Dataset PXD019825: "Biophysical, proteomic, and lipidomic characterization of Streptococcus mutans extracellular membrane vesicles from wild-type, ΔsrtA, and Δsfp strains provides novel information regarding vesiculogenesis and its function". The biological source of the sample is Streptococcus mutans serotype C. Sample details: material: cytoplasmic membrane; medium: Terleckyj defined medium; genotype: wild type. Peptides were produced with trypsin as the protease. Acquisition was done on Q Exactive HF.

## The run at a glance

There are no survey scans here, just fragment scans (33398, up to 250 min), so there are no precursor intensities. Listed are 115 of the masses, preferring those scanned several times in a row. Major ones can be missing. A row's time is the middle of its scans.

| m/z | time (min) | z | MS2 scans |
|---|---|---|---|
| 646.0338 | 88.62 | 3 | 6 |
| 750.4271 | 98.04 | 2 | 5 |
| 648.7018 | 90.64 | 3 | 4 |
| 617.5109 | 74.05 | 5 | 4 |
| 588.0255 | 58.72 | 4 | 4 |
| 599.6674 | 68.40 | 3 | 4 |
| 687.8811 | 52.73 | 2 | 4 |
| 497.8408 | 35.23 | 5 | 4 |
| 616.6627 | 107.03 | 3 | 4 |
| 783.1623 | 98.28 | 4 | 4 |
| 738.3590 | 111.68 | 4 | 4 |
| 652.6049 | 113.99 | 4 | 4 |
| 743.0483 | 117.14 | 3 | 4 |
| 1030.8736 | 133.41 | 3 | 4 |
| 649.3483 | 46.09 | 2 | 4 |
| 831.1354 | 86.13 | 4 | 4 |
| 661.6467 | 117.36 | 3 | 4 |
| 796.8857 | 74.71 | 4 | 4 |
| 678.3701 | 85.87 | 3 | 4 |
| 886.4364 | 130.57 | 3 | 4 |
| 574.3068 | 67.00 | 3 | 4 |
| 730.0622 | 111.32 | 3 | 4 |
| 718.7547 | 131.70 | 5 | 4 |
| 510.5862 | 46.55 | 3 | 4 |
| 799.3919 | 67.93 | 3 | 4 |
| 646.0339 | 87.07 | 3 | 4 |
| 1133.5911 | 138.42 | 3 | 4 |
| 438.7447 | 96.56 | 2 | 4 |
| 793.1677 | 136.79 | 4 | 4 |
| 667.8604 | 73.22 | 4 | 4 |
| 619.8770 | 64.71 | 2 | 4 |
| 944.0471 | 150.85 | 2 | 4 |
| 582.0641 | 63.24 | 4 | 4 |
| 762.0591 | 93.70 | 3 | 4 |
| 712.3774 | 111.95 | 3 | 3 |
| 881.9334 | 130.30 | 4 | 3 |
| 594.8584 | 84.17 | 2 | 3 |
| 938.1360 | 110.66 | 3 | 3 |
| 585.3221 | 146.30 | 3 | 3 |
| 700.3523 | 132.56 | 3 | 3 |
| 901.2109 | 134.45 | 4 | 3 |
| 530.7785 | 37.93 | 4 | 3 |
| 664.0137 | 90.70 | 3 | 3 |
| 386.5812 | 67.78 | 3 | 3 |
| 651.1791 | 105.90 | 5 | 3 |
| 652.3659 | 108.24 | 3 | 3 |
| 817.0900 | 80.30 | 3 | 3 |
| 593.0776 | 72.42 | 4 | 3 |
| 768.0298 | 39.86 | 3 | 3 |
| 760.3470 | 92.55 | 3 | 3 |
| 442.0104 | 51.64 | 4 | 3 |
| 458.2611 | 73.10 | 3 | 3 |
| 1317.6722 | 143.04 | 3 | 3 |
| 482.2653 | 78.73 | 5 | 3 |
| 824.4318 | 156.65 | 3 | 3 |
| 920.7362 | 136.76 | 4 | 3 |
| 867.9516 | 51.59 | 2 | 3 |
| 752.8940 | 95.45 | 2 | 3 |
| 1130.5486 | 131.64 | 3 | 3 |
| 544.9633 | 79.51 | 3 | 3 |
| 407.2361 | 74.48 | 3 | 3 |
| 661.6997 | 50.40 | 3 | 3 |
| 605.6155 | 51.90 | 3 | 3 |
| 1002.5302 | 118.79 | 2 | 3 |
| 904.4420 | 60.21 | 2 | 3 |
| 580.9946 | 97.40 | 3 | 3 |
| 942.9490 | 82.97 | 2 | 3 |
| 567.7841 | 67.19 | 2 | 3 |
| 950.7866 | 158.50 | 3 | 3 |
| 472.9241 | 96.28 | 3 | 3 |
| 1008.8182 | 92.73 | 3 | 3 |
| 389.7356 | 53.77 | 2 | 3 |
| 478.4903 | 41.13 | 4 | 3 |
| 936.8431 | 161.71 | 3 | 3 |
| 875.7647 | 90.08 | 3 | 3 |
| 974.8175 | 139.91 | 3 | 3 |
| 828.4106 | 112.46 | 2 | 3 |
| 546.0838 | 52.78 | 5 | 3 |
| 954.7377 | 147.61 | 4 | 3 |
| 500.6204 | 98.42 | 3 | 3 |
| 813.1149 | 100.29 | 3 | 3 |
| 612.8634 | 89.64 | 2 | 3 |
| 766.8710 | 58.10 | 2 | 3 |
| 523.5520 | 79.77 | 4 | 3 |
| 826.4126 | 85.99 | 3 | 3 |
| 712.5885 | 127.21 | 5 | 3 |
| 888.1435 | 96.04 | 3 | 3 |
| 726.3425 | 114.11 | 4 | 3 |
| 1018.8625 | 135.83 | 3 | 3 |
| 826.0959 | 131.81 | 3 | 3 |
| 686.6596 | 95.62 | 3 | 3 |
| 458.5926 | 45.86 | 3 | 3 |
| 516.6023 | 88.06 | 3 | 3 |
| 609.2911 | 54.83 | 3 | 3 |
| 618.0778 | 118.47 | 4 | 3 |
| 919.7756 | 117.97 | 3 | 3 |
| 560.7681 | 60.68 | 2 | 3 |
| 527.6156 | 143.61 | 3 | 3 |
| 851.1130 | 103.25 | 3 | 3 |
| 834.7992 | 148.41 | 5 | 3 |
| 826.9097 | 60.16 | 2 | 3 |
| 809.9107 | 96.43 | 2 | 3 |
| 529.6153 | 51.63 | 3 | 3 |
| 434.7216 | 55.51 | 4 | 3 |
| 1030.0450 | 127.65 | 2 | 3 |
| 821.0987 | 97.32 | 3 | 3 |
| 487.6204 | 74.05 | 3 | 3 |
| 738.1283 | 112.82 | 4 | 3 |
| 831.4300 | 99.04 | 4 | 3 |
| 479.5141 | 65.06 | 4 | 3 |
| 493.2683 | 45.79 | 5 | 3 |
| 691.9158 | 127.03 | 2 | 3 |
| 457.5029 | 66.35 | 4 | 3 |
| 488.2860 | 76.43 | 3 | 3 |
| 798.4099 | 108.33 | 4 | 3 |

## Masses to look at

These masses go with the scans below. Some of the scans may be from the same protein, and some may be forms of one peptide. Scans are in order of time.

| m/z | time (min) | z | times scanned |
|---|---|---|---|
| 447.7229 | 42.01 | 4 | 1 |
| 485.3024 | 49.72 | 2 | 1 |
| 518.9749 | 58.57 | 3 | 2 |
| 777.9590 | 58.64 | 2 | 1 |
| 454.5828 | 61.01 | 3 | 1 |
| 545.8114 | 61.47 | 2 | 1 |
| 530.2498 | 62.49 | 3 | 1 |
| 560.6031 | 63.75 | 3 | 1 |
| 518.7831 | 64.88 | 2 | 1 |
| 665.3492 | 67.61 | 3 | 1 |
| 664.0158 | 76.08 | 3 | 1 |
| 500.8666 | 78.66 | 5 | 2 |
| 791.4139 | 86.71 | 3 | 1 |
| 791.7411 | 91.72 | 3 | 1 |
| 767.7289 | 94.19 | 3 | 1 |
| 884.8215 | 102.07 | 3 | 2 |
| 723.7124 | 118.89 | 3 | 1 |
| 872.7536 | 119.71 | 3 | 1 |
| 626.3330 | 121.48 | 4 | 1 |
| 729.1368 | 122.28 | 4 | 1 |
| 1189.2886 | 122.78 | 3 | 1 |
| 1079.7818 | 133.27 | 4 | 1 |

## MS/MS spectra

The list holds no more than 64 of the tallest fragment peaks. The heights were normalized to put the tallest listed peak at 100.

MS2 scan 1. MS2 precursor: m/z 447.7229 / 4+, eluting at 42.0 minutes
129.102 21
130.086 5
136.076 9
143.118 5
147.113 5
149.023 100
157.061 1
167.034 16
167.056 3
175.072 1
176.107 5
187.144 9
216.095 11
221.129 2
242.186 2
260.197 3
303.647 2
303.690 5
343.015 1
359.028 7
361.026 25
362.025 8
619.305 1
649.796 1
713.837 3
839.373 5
Putative IDs:
1) FTLKDESKADDDYLK 0.90
Protein: PTS system sucrose-specific EIIBCA component (bglP, Q8DUF2)
Peak identities:
y1-H2O	129.102
y1-NH3	130.086
imm(Y)	136.076
y1	147.113
a2	221.129
y2-H2O	242.186
y2	260.197
y11++	649.796
y12++	713.837
y7	839.373

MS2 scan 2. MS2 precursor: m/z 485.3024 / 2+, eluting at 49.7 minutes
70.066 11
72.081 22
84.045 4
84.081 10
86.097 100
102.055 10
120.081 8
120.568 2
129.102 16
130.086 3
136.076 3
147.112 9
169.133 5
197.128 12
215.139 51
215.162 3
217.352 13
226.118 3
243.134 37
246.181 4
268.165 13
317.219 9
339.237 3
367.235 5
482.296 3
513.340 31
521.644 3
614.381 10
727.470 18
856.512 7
Putative IDs:
1) LELTPVAVK 0.99
Protein: Glutathione reductase (gorA, A0AAX1K4L9)
Peak identities:
imm(P)	70.066
imm(V)	72.081
imm(E-H2O)	84.045
imm(K-NH3)	84.081
imm(L/I)	86.097
imm(E)	102.055
y1-H2O	129.102
y1-NH3	130.086
y1	147.112
internal-PV-CO	169.133
internal-PV	197.128
a2	215.139
b2	243.134
y2	246.181
internal-PVA	268.165
y3	317.219
internal-PVAV	367.235
y5	513.340
y6	614.381
y7	727.470
y8	856.512

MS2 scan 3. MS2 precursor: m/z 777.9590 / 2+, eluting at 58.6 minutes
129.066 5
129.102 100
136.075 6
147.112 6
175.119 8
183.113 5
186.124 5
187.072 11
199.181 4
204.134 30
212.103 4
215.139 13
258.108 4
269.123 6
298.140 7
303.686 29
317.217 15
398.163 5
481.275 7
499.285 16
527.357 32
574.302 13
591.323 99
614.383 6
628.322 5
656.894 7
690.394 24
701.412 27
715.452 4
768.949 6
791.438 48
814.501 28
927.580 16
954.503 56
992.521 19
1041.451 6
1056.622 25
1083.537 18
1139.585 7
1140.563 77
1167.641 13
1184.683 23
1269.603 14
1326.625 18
Putative IDs:
1) EIKQEIISSPLIGK 0.99
Protein: PTS system sucrose-specific EIIBCA component (bglP, Q8DUF2)
Peak identities:
y1-H2O	129.102
y1	147.112
y2-H2O	186.124
y2	204.134
a2	215.139
y3	317.217
b4-H2O	481.275
b4	499.285
y5	527.357
y6	614.383
b5	628.322
y12++	656.894
y7	701.412
precursor-H2O++	768.949
y8	814.501
y9	927.580
y10	1056.622
y11-NH3	1167.641
y11	1184.683
Looks chimeric with: GATGEGEYTVPFTAR/2 at m/z 778.37, with b2 129.066, y1 175.119, y5 591.323, y6 690.394, y7 791.438, y8 954.503, y9 1083.537, y10 1140.563, y11 1269.603, y12 1326.625

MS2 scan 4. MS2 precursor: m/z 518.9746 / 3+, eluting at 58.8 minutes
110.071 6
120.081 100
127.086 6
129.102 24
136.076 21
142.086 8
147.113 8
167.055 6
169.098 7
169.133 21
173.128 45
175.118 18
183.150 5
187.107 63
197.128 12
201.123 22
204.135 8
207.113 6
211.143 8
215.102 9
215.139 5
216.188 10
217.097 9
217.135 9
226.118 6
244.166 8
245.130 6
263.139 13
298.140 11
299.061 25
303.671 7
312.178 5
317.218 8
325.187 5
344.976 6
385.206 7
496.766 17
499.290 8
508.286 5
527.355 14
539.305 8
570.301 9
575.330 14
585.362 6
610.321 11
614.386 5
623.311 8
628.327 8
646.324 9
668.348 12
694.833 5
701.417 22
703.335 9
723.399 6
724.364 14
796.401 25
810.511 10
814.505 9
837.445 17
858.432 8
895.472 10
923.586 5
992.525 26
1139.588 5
The same neutral mass as scan 3, in a different charge state and at about the same time. The peaks in common include scan 3's b5, y1, y2, y3, y5, y6, y7 and y8.
Putative IDs:
1) EIKQEIISSPLIGK 0.99
Protein: PTS system sucrose-specific EIIBCA component (bglP, Q8DUF2)
Peak identities:
y1-H2O	129.102
y1	147.113
y2-NH3	187.107
y2	204.135
a2	215.139
y3	317.218
internal-ISSP	385.206
b4	499.290
y5	527.355
b5-H2O	610.321
y6	614.386
b5	628.327
y7	701.417
b6-H2O	723.399
y8	814.505

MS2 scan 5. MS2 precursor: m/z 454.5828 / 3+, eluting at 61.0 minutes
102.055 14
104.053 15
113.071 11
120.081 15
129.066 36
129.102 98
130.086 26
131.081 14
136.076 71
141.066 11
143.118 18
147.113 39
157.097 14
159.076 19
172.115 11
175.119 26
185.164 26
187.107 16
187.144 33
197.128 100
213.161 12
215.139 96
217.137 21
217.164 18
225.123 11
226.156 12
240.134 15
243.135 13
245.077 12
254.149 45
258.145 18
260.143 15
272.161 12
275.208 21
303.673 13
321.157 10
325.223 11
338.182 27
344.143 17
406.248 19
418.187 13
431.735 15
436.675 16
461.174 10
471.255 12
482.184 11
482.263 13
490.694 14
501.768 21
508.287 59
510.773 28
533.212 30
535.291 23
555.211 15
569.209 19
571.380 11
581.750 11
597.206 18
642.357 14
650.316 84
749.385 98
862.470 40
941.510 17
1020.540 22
Putative IDs:
1) EIVGTLVDEMKK 0.99
Protein: Glutathione reductase (gorA, A0AAX1K4L9)
Peak identities:
a1	102.055
imm(M)	104.053
y1-H2O	129.102
y1-NH3	130.086
y1	147.113
a2	215.139
b2-H2O	225.123
internal-VGT-H2O	240.134
b2	243.135
internal-GTL-H2O	254.149
internal-VGT	258.145
internal-GTL	272.161
y2	275.208
internal-VDE	344.143
y3	406.248
y7++	431.735
y8++	482.263
y9-H2O++	501.768
y9++	510.773
y4	535.291
y5	650.316
y6	749.385
y7	862.470
y9	1020.540

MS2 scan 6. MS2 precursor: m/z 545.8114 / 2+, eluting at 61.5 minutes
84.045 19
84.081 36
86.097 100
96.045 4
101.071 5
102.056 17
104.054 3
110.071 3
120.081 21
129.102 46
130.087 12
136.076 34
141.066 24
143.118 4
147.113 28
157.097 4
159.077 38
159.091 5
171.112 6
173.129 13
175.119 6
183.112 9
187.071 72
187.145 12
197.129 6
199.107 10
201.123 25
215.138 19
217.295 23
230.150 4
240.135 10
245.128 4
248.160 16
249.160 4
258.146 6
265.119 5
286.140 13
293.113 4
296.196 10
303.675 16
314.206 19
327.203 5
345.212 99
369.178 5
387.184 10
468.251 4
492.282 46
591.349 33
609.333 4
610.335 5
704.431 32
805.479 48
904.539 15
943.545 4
Putative IDs:
1) GEVTLVFPTK 0.99
Protein: PTS system sucrose-specific EIIBCA component (bglP, Q8DUF2)
Peak identities:
imm(E-H2O)	84.045
imm(K-NH3)	84.081
imm(L/I)	86.097
imm(E)	102.056
imm(F)	120.081
y1-H2O	129.102
y1-NH3	130.087
y1	147.113
a2	159.077
internal-PT-CO	171.112
internal-VT-CO	173.129
internal-VT-H2O	183.112
b2	187.071
internal-TL-CO	187.145
internal-TL-H2O	197.129
internal-PT	199.107
internal-VT	201.123
internal-TL	215.138
y2-H2O	230.150
internal-FP	245.128
y2	248.160
a3	258.146
b3	286.140
internal-VTL-H2O	296.196
internal-VTL	314.206
y3-H2O	327.203
y3	345.212
b4-H2O	369.178
b4	387.184
y4	492.282
y5	591.349
y6	704.431
y7	805.479
y8	904.539

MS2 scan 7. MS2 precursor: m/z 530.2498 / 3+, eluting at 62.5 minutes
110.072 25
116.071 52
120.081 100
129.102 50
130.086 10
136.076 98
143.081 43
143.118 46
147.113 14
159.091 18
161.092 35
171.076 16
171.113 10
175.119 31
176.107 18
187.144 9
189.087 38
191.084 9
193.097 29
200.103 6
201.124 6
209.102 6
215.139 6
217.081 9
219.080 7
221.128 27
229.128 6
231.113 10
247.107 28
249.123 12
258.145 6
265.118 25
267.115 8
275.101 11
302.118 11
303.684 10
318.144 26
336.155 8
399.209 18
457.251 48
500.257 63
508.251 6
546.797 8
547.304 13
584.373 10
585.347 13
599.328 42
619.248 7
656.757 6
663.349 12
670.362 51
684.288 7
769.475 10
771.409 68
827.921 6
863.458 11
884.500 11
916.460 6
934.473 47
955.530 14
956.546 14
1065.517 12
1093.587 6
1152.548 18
Putative IDs:
1) STFTSMYTAVTSHR 0.99
Protein: Glutathione reductase (gorA, A0AAX1K4L9)
Peak identities:
imm(H)	110.072
imm(F)	120.081
imm(Y)	136.076
internal-AV-CO	143.118
a2	161.092
b2-H2O	171.076
internal-AV	171.113
y1	175.119
b2	189.087
internal-SM-CO	191.084
internal-VT	201.124
internal-SM	219.080
internal-TF-CO	221.128
internal-TF-H2O	231.113
internal-YT-H2O	247.107
internal-TF	249.123
internal-YT	265.118
b3-H2O	318.144
b3	336.155
y3	399.209
y4	500.257
y5	599.328
y6	670.362
y7	771.409
y8-H2O	916.460
y8	934.473
y9	1065.517
y10	1152.548
Looks chimeric with: EYGIDTLTMHADAIKPGQR/4 at m/z 529.77, with y4 457.251, y5 585.347, y8 884.500, y9 955.530

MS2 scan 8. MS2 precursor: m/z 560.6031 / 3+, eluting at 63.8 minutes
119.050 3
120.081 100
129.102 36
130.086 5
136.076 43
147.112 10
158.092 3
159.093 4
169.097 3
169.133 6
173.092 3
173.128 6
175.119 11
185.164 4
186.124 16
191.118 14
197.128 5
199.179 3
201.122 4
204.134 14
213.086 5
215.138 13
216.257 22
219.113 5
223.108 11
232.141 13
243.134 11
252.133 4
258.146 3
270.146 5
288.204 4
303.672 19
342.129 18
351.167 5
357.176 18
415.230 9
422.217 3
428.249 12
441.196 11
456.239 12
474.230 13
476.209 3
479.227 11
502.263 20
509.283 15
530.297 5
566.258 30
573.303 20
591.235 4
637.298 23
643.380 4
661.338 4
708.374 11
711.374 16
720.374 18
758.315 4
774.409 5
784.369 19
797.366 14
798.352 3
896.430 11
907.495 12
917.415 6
Putative IDs:
1) LENVPDEVFASGAM[+15.9949]GK 0.99
Protein: PTS system sucrose-specific EIIBCA component (bglP, Q8DUF2)
Peak identities:
imm(F)	120.081
y1-H2O	129.102
y1-NH3	130.086
y1	147.112
y2-H2O	186.124
y2	204.134
a2	215.138
b2	243.134
internal-PDE	342.129
y3	351.167
b3	357.176
y5-CH4SO	415.230
a4	428.249
internal-VPDE	441.196
b4	456.239
y5	479.227
y6-CH4SO	502.263
y6	566.258
y7	637.298
y8	784.369
b7	797.366
b8	896.430
Looks chimeric with: IPATIFMPVTTPHQK/3 at m/z 560.98, with y4 509.283, b6 643.380, y6 711.374, y8 907.495

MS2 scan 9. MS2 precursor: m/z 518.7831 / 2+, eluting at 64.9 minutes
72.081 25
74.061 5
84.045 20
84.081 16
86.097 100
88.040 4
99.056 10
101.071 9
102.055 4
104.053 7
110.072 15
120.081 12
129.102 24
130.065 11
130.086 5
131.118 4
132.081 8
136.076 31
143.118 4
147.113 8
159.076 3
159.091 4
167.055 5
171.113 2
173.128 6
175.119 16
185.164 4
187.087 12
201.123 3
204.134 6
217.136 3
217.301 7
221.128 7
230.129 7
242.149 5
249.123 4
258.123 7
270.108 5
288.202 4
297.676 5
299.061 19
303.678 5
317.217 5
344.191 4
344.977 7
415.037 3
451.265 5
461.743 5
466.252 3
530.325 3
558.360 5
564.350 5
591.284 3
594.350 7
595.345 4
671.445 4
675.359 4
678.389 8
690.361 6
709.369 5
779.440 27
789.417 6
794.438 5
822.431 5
Putative IDs:
1) AWTNLYLR 0.99
Protein: ABC transporter permease (IGS65_005800, A0AAX1K089)
Peak identities:
imm(T)	74.061
imm(L/I)	86.097
imm(Y)	136.076
imm(W)	159.091
y1	175.119
a2	230.129
b2	258.123
y2	288.202
y3	451.265
y4	564.350
y5	678.389
y6	779.440

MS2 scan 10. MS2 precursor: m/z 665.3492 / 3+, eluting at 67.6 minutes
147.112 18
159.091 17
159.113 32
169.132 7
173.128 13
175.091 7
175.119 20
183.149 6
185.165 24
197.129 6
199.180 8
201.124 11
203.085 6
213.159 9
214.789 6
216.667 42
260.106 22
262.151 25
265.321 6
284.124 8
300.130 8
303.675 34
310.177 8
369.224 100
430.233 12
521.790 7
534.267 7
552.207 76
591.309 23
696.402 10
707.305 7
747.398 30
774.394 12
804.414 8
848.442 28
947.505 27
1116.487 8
Putative IDs:
1) AANTKGFNLEVTGVTLDSR picked at isotope +1 0.85
2) another sequence or form 0.15
Protein: Glutathione reductase (gorA, A0AAX1K4L9)
Peak identities:
y1	175.119
y2	262.151
y5	591.309
y7	747.398
b8	804.414
y8	848.442
y9	947.505

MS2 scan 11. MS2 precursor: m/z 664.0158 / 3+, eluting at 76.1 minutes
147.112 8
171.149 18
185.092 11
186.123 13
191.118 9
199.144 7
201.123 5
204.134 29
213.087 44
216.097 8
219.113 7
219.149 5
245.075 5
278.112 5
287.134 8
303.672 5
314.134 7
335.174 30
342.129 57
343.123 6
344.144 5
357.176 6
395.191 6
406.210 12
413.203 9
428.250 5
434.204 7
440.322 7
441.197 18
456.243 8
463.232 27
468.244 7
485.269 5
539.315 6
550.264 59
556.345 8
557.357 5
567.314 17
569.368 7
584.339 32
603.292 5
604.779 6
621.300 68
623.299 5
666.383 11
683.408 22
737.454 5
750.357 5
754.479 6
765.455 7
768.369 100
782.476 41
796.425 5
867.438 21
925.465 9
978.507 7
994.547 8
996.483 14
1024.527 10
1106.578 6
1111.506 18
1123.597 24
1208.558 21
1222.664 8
Putative IDs:
1) VVKLENVPDEVFASGAMGK 0.99
Protein: PTS system sucrose-specific EIIBCA component (bglP, Q8DUF2)
Peak identities:
y1	147.112
a2	171.149
internal-PD-CO	185.092
y2-H2O	186.123
internal-FA-CO	191.118
b2	199.144
y2	204.134
internal-PD	213.087
internal-ASG	216.097
internal-FA	219.113
internal-DE	245.075
internal-ASGA	287.134
y3	335.174
internal-PDE	342.129
internal-DEV	344.144
internal-LEN	357.176
y4	406.210
b4	440.322
internal-VPDE	441.197
internal-LENV	456.243
y5	463.232
internal-KLEN	485.269
y6	550.264
b5	569.368
y7-H2O	603.292
y12++	604.779
y7	621.300
b6-NH3	666.383
b6	683.408
y8-H2O	750.357
a7	754.479
b7-NH3	765.455
y8	768.369
b7	782.476
y9	867.438
b9	994.547
y10	996.483
b10-NH3	1106.578
y11	1111.506
b10	1123.597
y12	1208.558
b11	1222.664

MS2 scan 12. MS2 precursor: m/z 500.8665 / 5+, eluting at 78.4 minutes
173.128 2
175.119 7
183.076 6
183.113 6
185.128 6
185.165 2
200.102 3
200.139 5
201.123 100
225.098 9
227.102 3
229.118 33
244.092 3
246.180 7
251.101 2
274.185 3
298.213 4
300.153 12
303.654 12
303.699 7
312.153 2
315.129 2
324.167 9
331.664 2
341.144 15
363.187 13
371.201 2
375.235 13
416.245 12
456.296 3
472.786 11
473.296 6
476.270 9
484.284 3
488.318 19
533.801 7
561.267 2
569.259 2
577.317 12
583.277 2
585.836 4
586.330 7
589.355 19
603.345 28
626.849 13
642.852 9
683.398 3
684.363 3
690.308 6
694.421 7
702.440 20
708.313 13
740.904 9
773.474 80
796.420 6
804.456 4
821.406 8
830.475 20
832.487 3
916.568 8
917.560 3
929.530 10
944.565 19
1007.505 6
Putative IDs:
1) AKDYTELAQDIVSHVGGKDNIVK 0.99
Protein: PTS system sucrose-specific EIIBCA component (bglP, Q8DUF2)
Peak identities:
b2-NH3	183.113
b2	200.139
y2	246.180
y10++	533.801
b5-H2O	561.267
y11++	577.317
y12++	626.849
y13++	683.398
b6-H2O	690.308
b6	708.313
y14++	740.904
y15-NH3++	796.420
b7	821.406
y8	830.475
y9	929.530
Looks chimeric with: DIALLLSEK/2 at m/z 501.30, with b2 229.118, b3 300.153, y3 363.187, y4 476.270, y5 589.355, y6 702.440, y7 773.474

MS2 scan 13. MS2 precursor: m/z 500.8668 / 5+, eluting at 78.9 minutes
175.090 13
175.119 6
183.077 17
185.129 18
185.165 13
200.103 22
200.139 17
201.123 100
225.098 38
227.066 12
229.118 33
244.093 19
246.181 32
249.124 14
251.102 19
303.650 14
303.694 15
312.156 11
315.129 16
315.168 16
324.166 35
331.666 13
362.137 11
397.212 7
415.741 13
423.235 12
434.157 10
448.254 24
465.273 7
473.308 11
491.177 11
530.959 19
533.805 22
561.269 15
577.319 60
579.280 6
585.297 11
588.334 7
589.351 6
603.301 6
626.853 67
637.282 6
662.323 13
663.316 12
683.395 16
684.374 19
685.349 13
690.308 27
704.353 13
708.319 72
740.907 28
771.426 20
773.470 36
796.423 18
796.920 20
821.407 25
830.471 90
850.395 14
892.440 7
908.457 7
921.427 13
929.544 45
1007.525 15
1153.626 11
The same precursor as scan 12. Shared peaks include that scan's y2, y8, y9, y10++, y11++, y12++, y13++ and y14++.
Putative IDs:
1) AKDYTELAQDIVSHVGGKDNIVK 0.99
Protein: PTS system sucrose-specific EIIBCA component (bglP, Q8DUF2)
Peak identities:
internal-LA	185.129
internal-AQ	200.103
b2	200.139
internal-DI-CO	201.123
internal-SH	225.098
internal-DI	229.118
internal-QD	244.093
y2	246.181
internal-AQD	315.129
b3	315.168
internal-VSH	324.166
y8++	415.741
internal-VSHV	423.235
y9++	465.273
y4	473.308
y10++	533.805
b5-H2O	561.269
y11++	577.319
b5	579.280
y5	588.334
y12++	626.853
y13++	683.395
b6-H2O	690.308
b6	708.319
y14++	740.907
y15-NH3++	796.423
y15-NH3++ 13C	796.920
b7	821.407
y8	830.471
b8	892.440
y9	929.544
y11	1153.626

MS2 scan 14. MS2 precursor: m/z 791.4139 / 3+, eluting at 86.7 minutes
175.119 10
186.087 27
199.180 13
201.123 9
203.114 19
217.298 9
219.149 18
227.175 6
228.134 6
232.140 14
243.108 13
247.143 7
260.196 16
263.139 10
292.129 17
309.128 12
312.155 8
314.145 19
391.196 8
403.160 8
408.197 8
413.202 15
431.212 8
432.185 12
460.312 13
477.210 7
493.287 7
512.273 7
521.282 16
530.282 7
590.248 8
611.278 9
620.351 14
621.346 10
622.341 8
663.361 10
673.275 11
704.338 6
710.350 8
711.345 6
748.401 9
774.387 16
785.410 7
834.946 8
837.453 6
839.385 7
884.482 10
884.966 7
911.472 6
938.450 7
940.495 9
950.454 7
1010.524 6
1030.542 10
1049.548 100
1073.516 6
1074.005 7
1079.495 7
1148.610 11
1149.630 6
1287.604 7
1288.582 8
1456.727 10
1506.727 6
Putative IDs:
1) AGGQYQVVIGNHVPDVYDTVLK 0.99
Protein: PTS system sucrose-specific EIIBCA component (bglP, Q8DUF2)
Peak identities:
b3	186.087
internal-GGQ	243.108
y2	260.196
internal-GNH	309.128
internal-VPD	312.155
b4	314.145
internal-YQV	391.196
internal-GNHV	408.197
y4	460.312
b5	477.210
b7	704.338
y14++	785.410
y15++	834.946
y16++	884.482
y9	1049.548
y10	1148.610
y13	1456.727

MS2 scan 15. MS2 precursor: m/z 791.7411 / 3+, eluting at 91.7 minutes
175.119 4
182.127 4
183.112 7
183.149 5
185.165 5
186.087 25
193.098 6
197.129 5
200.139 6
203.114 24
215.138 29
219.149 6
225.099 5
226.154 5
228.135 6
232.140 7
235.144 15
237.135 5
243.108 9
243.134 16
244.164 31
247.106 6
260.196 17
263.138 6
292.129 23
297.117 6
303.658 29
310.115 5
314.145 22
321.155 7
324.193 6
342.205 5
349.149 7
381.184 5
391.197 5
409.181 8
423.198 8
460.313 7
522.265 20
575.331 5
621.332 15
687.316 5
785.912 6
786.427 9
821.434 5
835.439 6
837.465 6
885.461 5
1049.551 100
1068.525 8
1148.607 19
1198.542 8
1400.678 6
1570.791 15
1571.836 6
Against scan 14, the neutral mass is about 0.98 Da heavier. Shared peaks include scan 14's b3, b4, y2, y4, y9 and y10. Moved by the same mass, divided by the ion's charge: that scan's y14++ to 785.912, y15++ to 835.439.
Putative IDs:
1) AGGQYQVVIGN[+0.9840]HVPDVYDTVLK 0.90
Protein: PTS system sucrose-specific EIIBCA component (bglP, Q8DUF2)
Peak identities:
b3	186.087
internal-GGQ	243.108
y2	260.196
b4-NH3	297.117
internal-GN[+0.9840]H	310.115
b4	314.145
internal-GQY	349.149
internal-YQV	391.197
internal-GN[+0.9840]HV	409.181
internal-IGN[+0.9840]H	423.198
y4	460.313
y5	575.331
b7-NH3	687.316
y14++	785.912
y15++	835.439
y7	837.465
y9	1049.551
y10	1148.607
y12	1400.678
y14	1570.791

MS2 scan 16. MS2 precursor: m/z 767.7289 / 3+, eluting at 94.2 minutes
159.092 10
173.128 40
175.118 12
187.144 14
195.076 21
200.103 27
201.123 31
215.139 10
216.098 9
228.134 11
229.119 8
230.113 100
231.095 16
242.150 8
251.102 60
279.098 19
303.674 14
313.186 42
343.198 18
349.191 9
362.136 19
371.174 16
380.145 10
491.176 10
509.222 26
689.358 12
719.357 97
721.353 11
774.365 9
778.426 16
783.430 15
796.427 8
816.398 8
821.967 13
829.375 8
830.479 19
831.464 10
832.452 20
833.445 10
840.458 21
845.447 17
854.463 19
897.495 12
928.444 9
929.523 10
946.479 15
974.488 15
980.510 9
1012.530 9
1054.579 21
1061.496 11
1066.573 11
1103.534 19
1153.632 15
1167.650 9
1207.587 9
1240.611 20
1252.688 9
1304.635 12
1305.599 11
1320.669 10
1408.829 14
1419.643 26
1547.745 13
Compared with scan 13, this peptide measures about 199.13 Da lighter. Recurring here: scan 13's y8 and y11. Moved by the same mass: scan 13's b5 to 380.145 (b3 here).
Putative IDs:
1) DYTELAQDIVSHVGGKDNIVK 0.90
Protein: PTS system sucrose-specific EIIBCA component (bglP, Q8DUF2)
Peak identities:
a2	251.102
b2	279.098
b3-H2O	362.136
b3	380.145
b4-H2O	491.176
y15-NH3++	796.427
y8	830.479
y16++	840.458
y11	1153.632

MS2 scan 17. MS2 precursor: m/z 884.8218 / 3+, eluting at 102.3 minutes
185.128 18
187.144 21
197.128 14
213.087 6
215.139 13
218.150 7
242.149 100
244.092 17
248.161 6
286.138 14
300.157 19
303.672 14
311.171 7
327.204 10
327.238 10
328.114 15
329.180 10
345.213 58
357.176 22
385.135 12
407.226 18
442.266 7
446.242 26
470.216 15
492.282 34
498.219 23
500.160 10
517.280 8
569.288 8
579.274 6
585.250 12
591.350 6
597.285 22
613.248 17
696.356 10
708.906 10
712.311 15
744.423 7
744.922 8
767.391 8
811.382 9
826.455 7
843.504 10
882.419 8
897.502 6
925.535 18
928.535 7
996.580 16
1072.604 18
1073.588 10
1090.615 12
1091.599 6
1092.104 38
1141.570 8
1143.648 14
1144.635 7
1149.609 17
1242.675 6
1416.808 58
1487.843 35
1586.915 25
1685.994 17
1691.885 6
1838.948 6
Compared with scan 6, the neutral mass is about 1561.84 Da heavier. The peaks in common include that scan's y2, y3, y4 and y5.
Putative IDs:
1) GIAIDPDDGIVVAPTKGEVTLVFPTK 0.99
Protein: PTS system sucrose-specific EIIBCA component (bglP, Q8DUF2)
Peak identities:
internal-IA	185.128
internal-TL-CO	187.144
internal-TL-H2O	197.128
internal-DP	213.087
internal-TL	215.139
b3	242.149
y2	248.161
internal-DGI	286.138
internal-AID	300.157
y3-H2O	327.204
internal-DPD	328.114
y3	345.213
internal-PDDG	385.135
y4	492.282
internal-PDDGI	498.219
y5	591.350
internal-PDDGIV	597.285
y13++	708.906
y14++	744.423
y14++ 13C	744.922
y10-H2O	1072.604
y10-NH3	1073.588
y10	1090.615
y21++	1092.104
y22++	1149.609
y13	1416.808
y14	1487.843
y15	1586.915
y16	1685.994

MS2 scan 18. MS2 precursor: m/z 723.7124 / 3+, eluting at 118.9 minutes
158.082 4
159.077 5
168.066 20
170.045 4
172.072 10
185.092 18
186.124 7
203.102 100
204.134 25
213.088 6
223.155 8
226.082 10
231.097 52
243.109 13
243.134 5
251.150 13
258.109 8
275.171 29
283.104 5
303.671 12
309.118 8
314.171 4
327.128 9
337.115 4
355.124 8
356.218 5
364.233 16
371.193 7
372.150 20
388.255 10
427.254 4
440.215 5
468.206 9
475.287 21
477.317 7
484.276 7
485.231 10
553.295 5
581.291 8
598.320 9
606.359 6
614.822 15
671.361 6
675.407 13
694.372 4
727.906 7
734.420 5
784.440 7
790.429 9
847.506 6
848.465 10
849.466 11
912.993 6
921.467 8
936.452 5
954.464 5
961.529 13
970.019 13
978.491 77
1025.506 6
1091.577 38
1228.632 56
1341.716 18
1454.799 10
Putative IDs:
1) TENGAEILIHIGMDTVSLAGK 0.99
Protein: PTS system sucrose-specific EIIBCA component (bglP, Q8DUF2)
Peak identities:
internal-NG	172.072
y2-H2O	186.124
a2	203.102
y2	204.134
b2-H2O	213.088
internal-IH-CO	223.155
b2	231.097
internal-NGA	243.109
internal-EI	243.134
internal-IH	251.150
internal-GAE	258.109
y3	275.171
internal-AEI	314.171
b3-H2O	327.128
internal-EIL	356.218
internal-LIH	364.233
internal-GAEI	371.193
internal-ENGA	372.150
y4	388.255
internal-AEIL	427.254
y5	475.287
internal-ILIH	477.317
y12++	614.822
y13++	671.361
y7	675.407
y14++	727.906
y15++	784.440
y8	790.429
y18++	912.993
y9	921.467
y19++	970.019
y10	978.491
y11	1091.577
y12	1228.632
y13	1341.716
y14	1454.799

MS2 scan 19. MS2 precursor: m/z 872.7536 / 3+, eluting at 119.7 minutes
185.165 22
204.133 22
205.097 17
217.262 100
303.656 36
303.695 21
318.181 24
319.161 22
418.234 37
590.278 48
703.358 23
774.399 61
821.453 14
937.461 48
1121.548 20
Putative IDs:
1) GFIATDAFENTNVEGLYALGDVN[+0.9840]GK 0.90
Protein: Glutathione reductase (gorA, A0AAX1K4L9)
Peak identities:
y2	204.133
b2	205.097
b3	318.181
y3	319.161
y4	418.234
y6	590.278
y7	703.358
y8	774.399
y9	937.461

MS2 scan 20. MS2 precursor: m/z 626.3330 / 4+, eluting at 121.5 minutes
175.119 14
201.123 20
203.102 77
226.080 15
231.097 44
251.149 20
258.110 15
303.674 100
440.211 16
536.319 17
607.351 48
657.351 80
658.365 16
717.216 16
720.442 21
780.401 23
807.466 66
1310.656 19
Putative IDs:
1) TENGAEILIHIGMDTVSLAGKGFK picked at isotope +1 0.80
2) TEN[+0.9840]GAEILIHIGMDTVSLAGKGFK 0.10
The 1 Da shift has two readings: isotope or deamidation.
Protein: PTS system sucrose-specific EIIBCA component (bglP, Q8DUF2)
Peak identities (first sequence):
internal-TV	201.123
a2	203.102
b2	231.097
internal-IH	251.149
y5	536.319
y6	607.351
y7	720.442
y8	807.466
y13	1310.656

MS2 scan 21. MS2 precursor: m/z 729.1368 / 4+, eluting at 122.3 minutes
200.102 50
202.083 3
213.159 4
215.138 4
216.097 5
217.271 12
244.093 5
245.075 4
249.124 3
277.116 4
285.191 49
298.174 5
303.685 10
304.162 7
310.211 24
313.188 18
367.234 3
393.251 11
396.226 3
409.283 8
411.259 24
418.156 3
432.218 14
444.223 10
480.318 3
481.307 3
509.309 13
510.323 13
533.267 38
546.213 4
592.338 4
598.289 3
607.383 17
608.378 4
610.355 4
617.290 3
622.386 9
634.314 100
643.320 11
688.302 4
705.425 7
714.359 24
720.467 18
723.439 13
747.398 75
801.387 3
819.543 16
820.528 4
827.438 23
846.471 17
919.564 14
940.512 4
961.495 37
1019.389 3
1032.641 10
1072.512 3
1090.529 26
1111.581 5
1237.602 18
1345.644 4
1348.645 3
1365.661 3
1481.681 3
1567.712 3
Putative IDs:
1) AAGLPVITPVIVTNSDQFEDVLTTQER 0.99
Protein: PTS system sucrose-specific EIIBCA component (bglP, Q8DUF2)
Peak identities:
b3	200.102
internal-NS	202.083
internal-VI	213.159
internal-IT	215.138
internal-TN	216.097
internal-DQ	244.093
internal-ED	245.075
internal-FE-CO	249.124
internal-FE	277.116
a4	285.191
internal-TPV	298.174
y2	304.162
internal-LPV	310.211
b4	313.188
internal-GLPV	367.234
internal-PVIV	409.283
internal-PVIT	411.259
internal-TNSD	418.156
y3	432.218
b6	509.309
y4	533.267
internal-PVITPV	607.383
y5-NH3	617.290
b7	622.386
y5	634.314
b8-H2O	705.425
b8	723.439
y6	747.398
y7	846.471
b10	919.564
y8	961.495
b11	1032.641
y9-H2O	1072.512
y9	1090.529
y10	1237.602
y11-NH3	1348.645
y11	1365.661
y13	1567.712
Looks chimeric with: VNFTVPTGNFGNILAAYYAR/3 at m/z 730.04, with y5 643.320, y6 714.359, y7 827.438, y10 1111.581

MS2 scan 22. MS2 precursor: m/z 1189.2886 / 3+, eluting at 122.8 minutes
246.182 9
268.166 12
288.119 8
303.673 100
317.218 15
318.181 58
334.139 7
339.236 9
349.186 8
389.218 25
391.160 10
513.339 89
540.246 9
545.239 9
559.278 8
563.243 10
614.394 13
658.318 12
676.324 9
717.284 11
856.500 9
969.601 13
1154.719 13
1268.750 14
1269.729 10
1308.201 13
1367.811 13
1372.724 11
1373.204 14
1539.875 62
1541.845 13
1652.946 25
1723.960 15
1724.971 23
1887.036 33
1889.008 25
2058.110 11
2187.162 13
Against scan 2, the neutral mass is about 2596.25 Da heavier. The peaks in common include that scan's y2, y3, y5, y6 and y8.
Putative IDs:
1) GFIATDAFENTNVEGLYALGDVNGKLELTPVAVK 0.90
Protein: Glutathione reductase (gorA, A0AAX1K4L9)
Peak identities:
y2	246.182
internal-PVA	268.166
internal-ATD	288.119
y3	317.218
b3	318.181
internal-DAF	334.139
b4	389.218
internal-FEN	391.160
y5	513.339
y6	614.394
b7-H2O	658.318
b7	676.324
y8	856.500
y9	969.601
y11	1154.719
y12	1268.750
y13	1367.811
y15	1539.875
y16	1652.946
y18	1887.036

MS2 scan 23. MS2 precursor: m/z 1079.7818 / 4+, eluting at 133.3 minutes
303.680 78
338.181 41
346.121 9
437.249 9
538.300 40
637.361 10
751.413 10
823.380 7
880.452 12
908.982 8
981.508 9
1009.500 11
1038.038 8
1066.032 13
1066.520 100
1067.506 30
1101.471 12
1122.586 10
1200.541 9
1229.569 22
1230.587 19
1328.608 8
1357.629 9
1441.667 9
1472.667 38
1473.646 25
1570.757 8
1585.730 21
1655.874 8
Putative IDs:
1) MDYKDVATVIFSHPVIGSIGLSEEAALDQYGEENVTVYR 0.90
Protein: Glutathione reductase (gorA, A0AAX1K4L9)
Peak identities:
y2	338.181
internal-SEE	346.121
y3	437.249
y4	538.300
y5	637.361
y6	751.413
b7	823.380
y7	880.452
b16++	908.982
y8	1009.500
b20++	1066.032
y9	1066.520
b21++	1122.586
y10	1229.569
y11	1357.629
y12	1472.667
y13	1585.730

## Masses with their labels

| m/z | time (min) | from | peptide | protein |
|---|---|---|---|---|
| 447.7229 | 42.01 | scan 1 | FTLKDESKADDDYLK | bglP |
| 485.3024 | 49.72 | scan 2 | LELTPVAVK | gorA |
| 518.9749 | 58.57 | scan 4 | EIKQEIISSPLIGK | bglP |
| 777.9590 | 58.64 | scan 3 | EIKQEIISSPLIGK | bglP |
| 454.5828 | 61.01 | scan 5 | EIVGTLVDEMKK | gorA |
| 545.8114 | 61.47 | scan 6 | GEVTLVFPTK | bglP |
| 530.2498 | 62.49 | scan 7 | STFTSMYTAVTSHR | gorA |
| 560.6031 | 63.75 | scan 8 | LENVPDEVFASGAM[+15.9949]GK | bglP |
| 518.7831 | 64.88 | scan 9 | AWTNLYLR | ABC transporter permease (A0AAX1K089) |
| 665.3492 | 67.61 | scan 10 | AANTKGFNLEVTGVTLDSR picked at isotope +1 | gorA |
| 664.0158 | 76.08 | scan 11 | VVKLENVPDEVFASGAMGK | bglP |
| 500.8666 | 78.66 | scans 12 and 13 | AKDYTELAQDIVSHVGGKDNIVK | bglP |
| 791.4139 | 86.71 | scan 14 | AGGQYQVVIGNHVPDVYDTVLK | bglP |
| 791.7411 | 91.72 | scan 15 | AGGQYQVVIGN[+0.9840]HVPDVYDTVLK | bglP |
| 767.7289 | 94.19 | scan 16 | DYTELAQDIVSHVGGKDNIVK | bglP |
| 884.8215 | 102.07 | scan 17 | GIAIDPDDGIVVAPTKGEVTLVFPTK | bglP |
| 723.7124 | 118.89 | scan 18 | TENGAEILIHIGMDTVSLAGK | bglP |
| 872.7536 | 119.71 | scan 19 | GFIATDAFENTNVEGLYALGDVN[+0.9840]GK | gorA |
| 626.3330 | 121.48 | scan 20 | TENGAEILIHIGMDTVSLAGKGFK picked at isotope +1 (uncertain) | bglP |
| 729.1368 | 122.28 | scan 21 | AAGLPVITPVIVTNSDQFEDVLTTQER | bglP |
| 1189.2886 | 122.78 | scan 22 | GFIATDAFENTNVEGLYALGDVNGKLELTPVAVK | gorA |
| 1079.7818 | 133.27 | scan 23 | MDYKDVATVIFSHPVIGSIGLSEEAALDQYGEENVTVYR | gorA |

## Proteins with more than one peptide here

- Scans 1, 3, 4, 6, 8, 11, 12, 13, 14, 15, 16, 17, 18, 20 and 21: 12 peptides of PTS system sucrose-specific EIIBCA component (bglP, Q8DUF2). These scans cover residues 2-24, 34-48, 59-80, 492-550, 557-580 and 605-631 of its 644 residues.
- Scans 2, 5, 7, 10, 19, 22 and 23: 7 peptides of Glutathione reductase (gorA, A0AAX1K4L9). These scans cover residues 209-220, 264-316 and 334-386 of its 450 residues.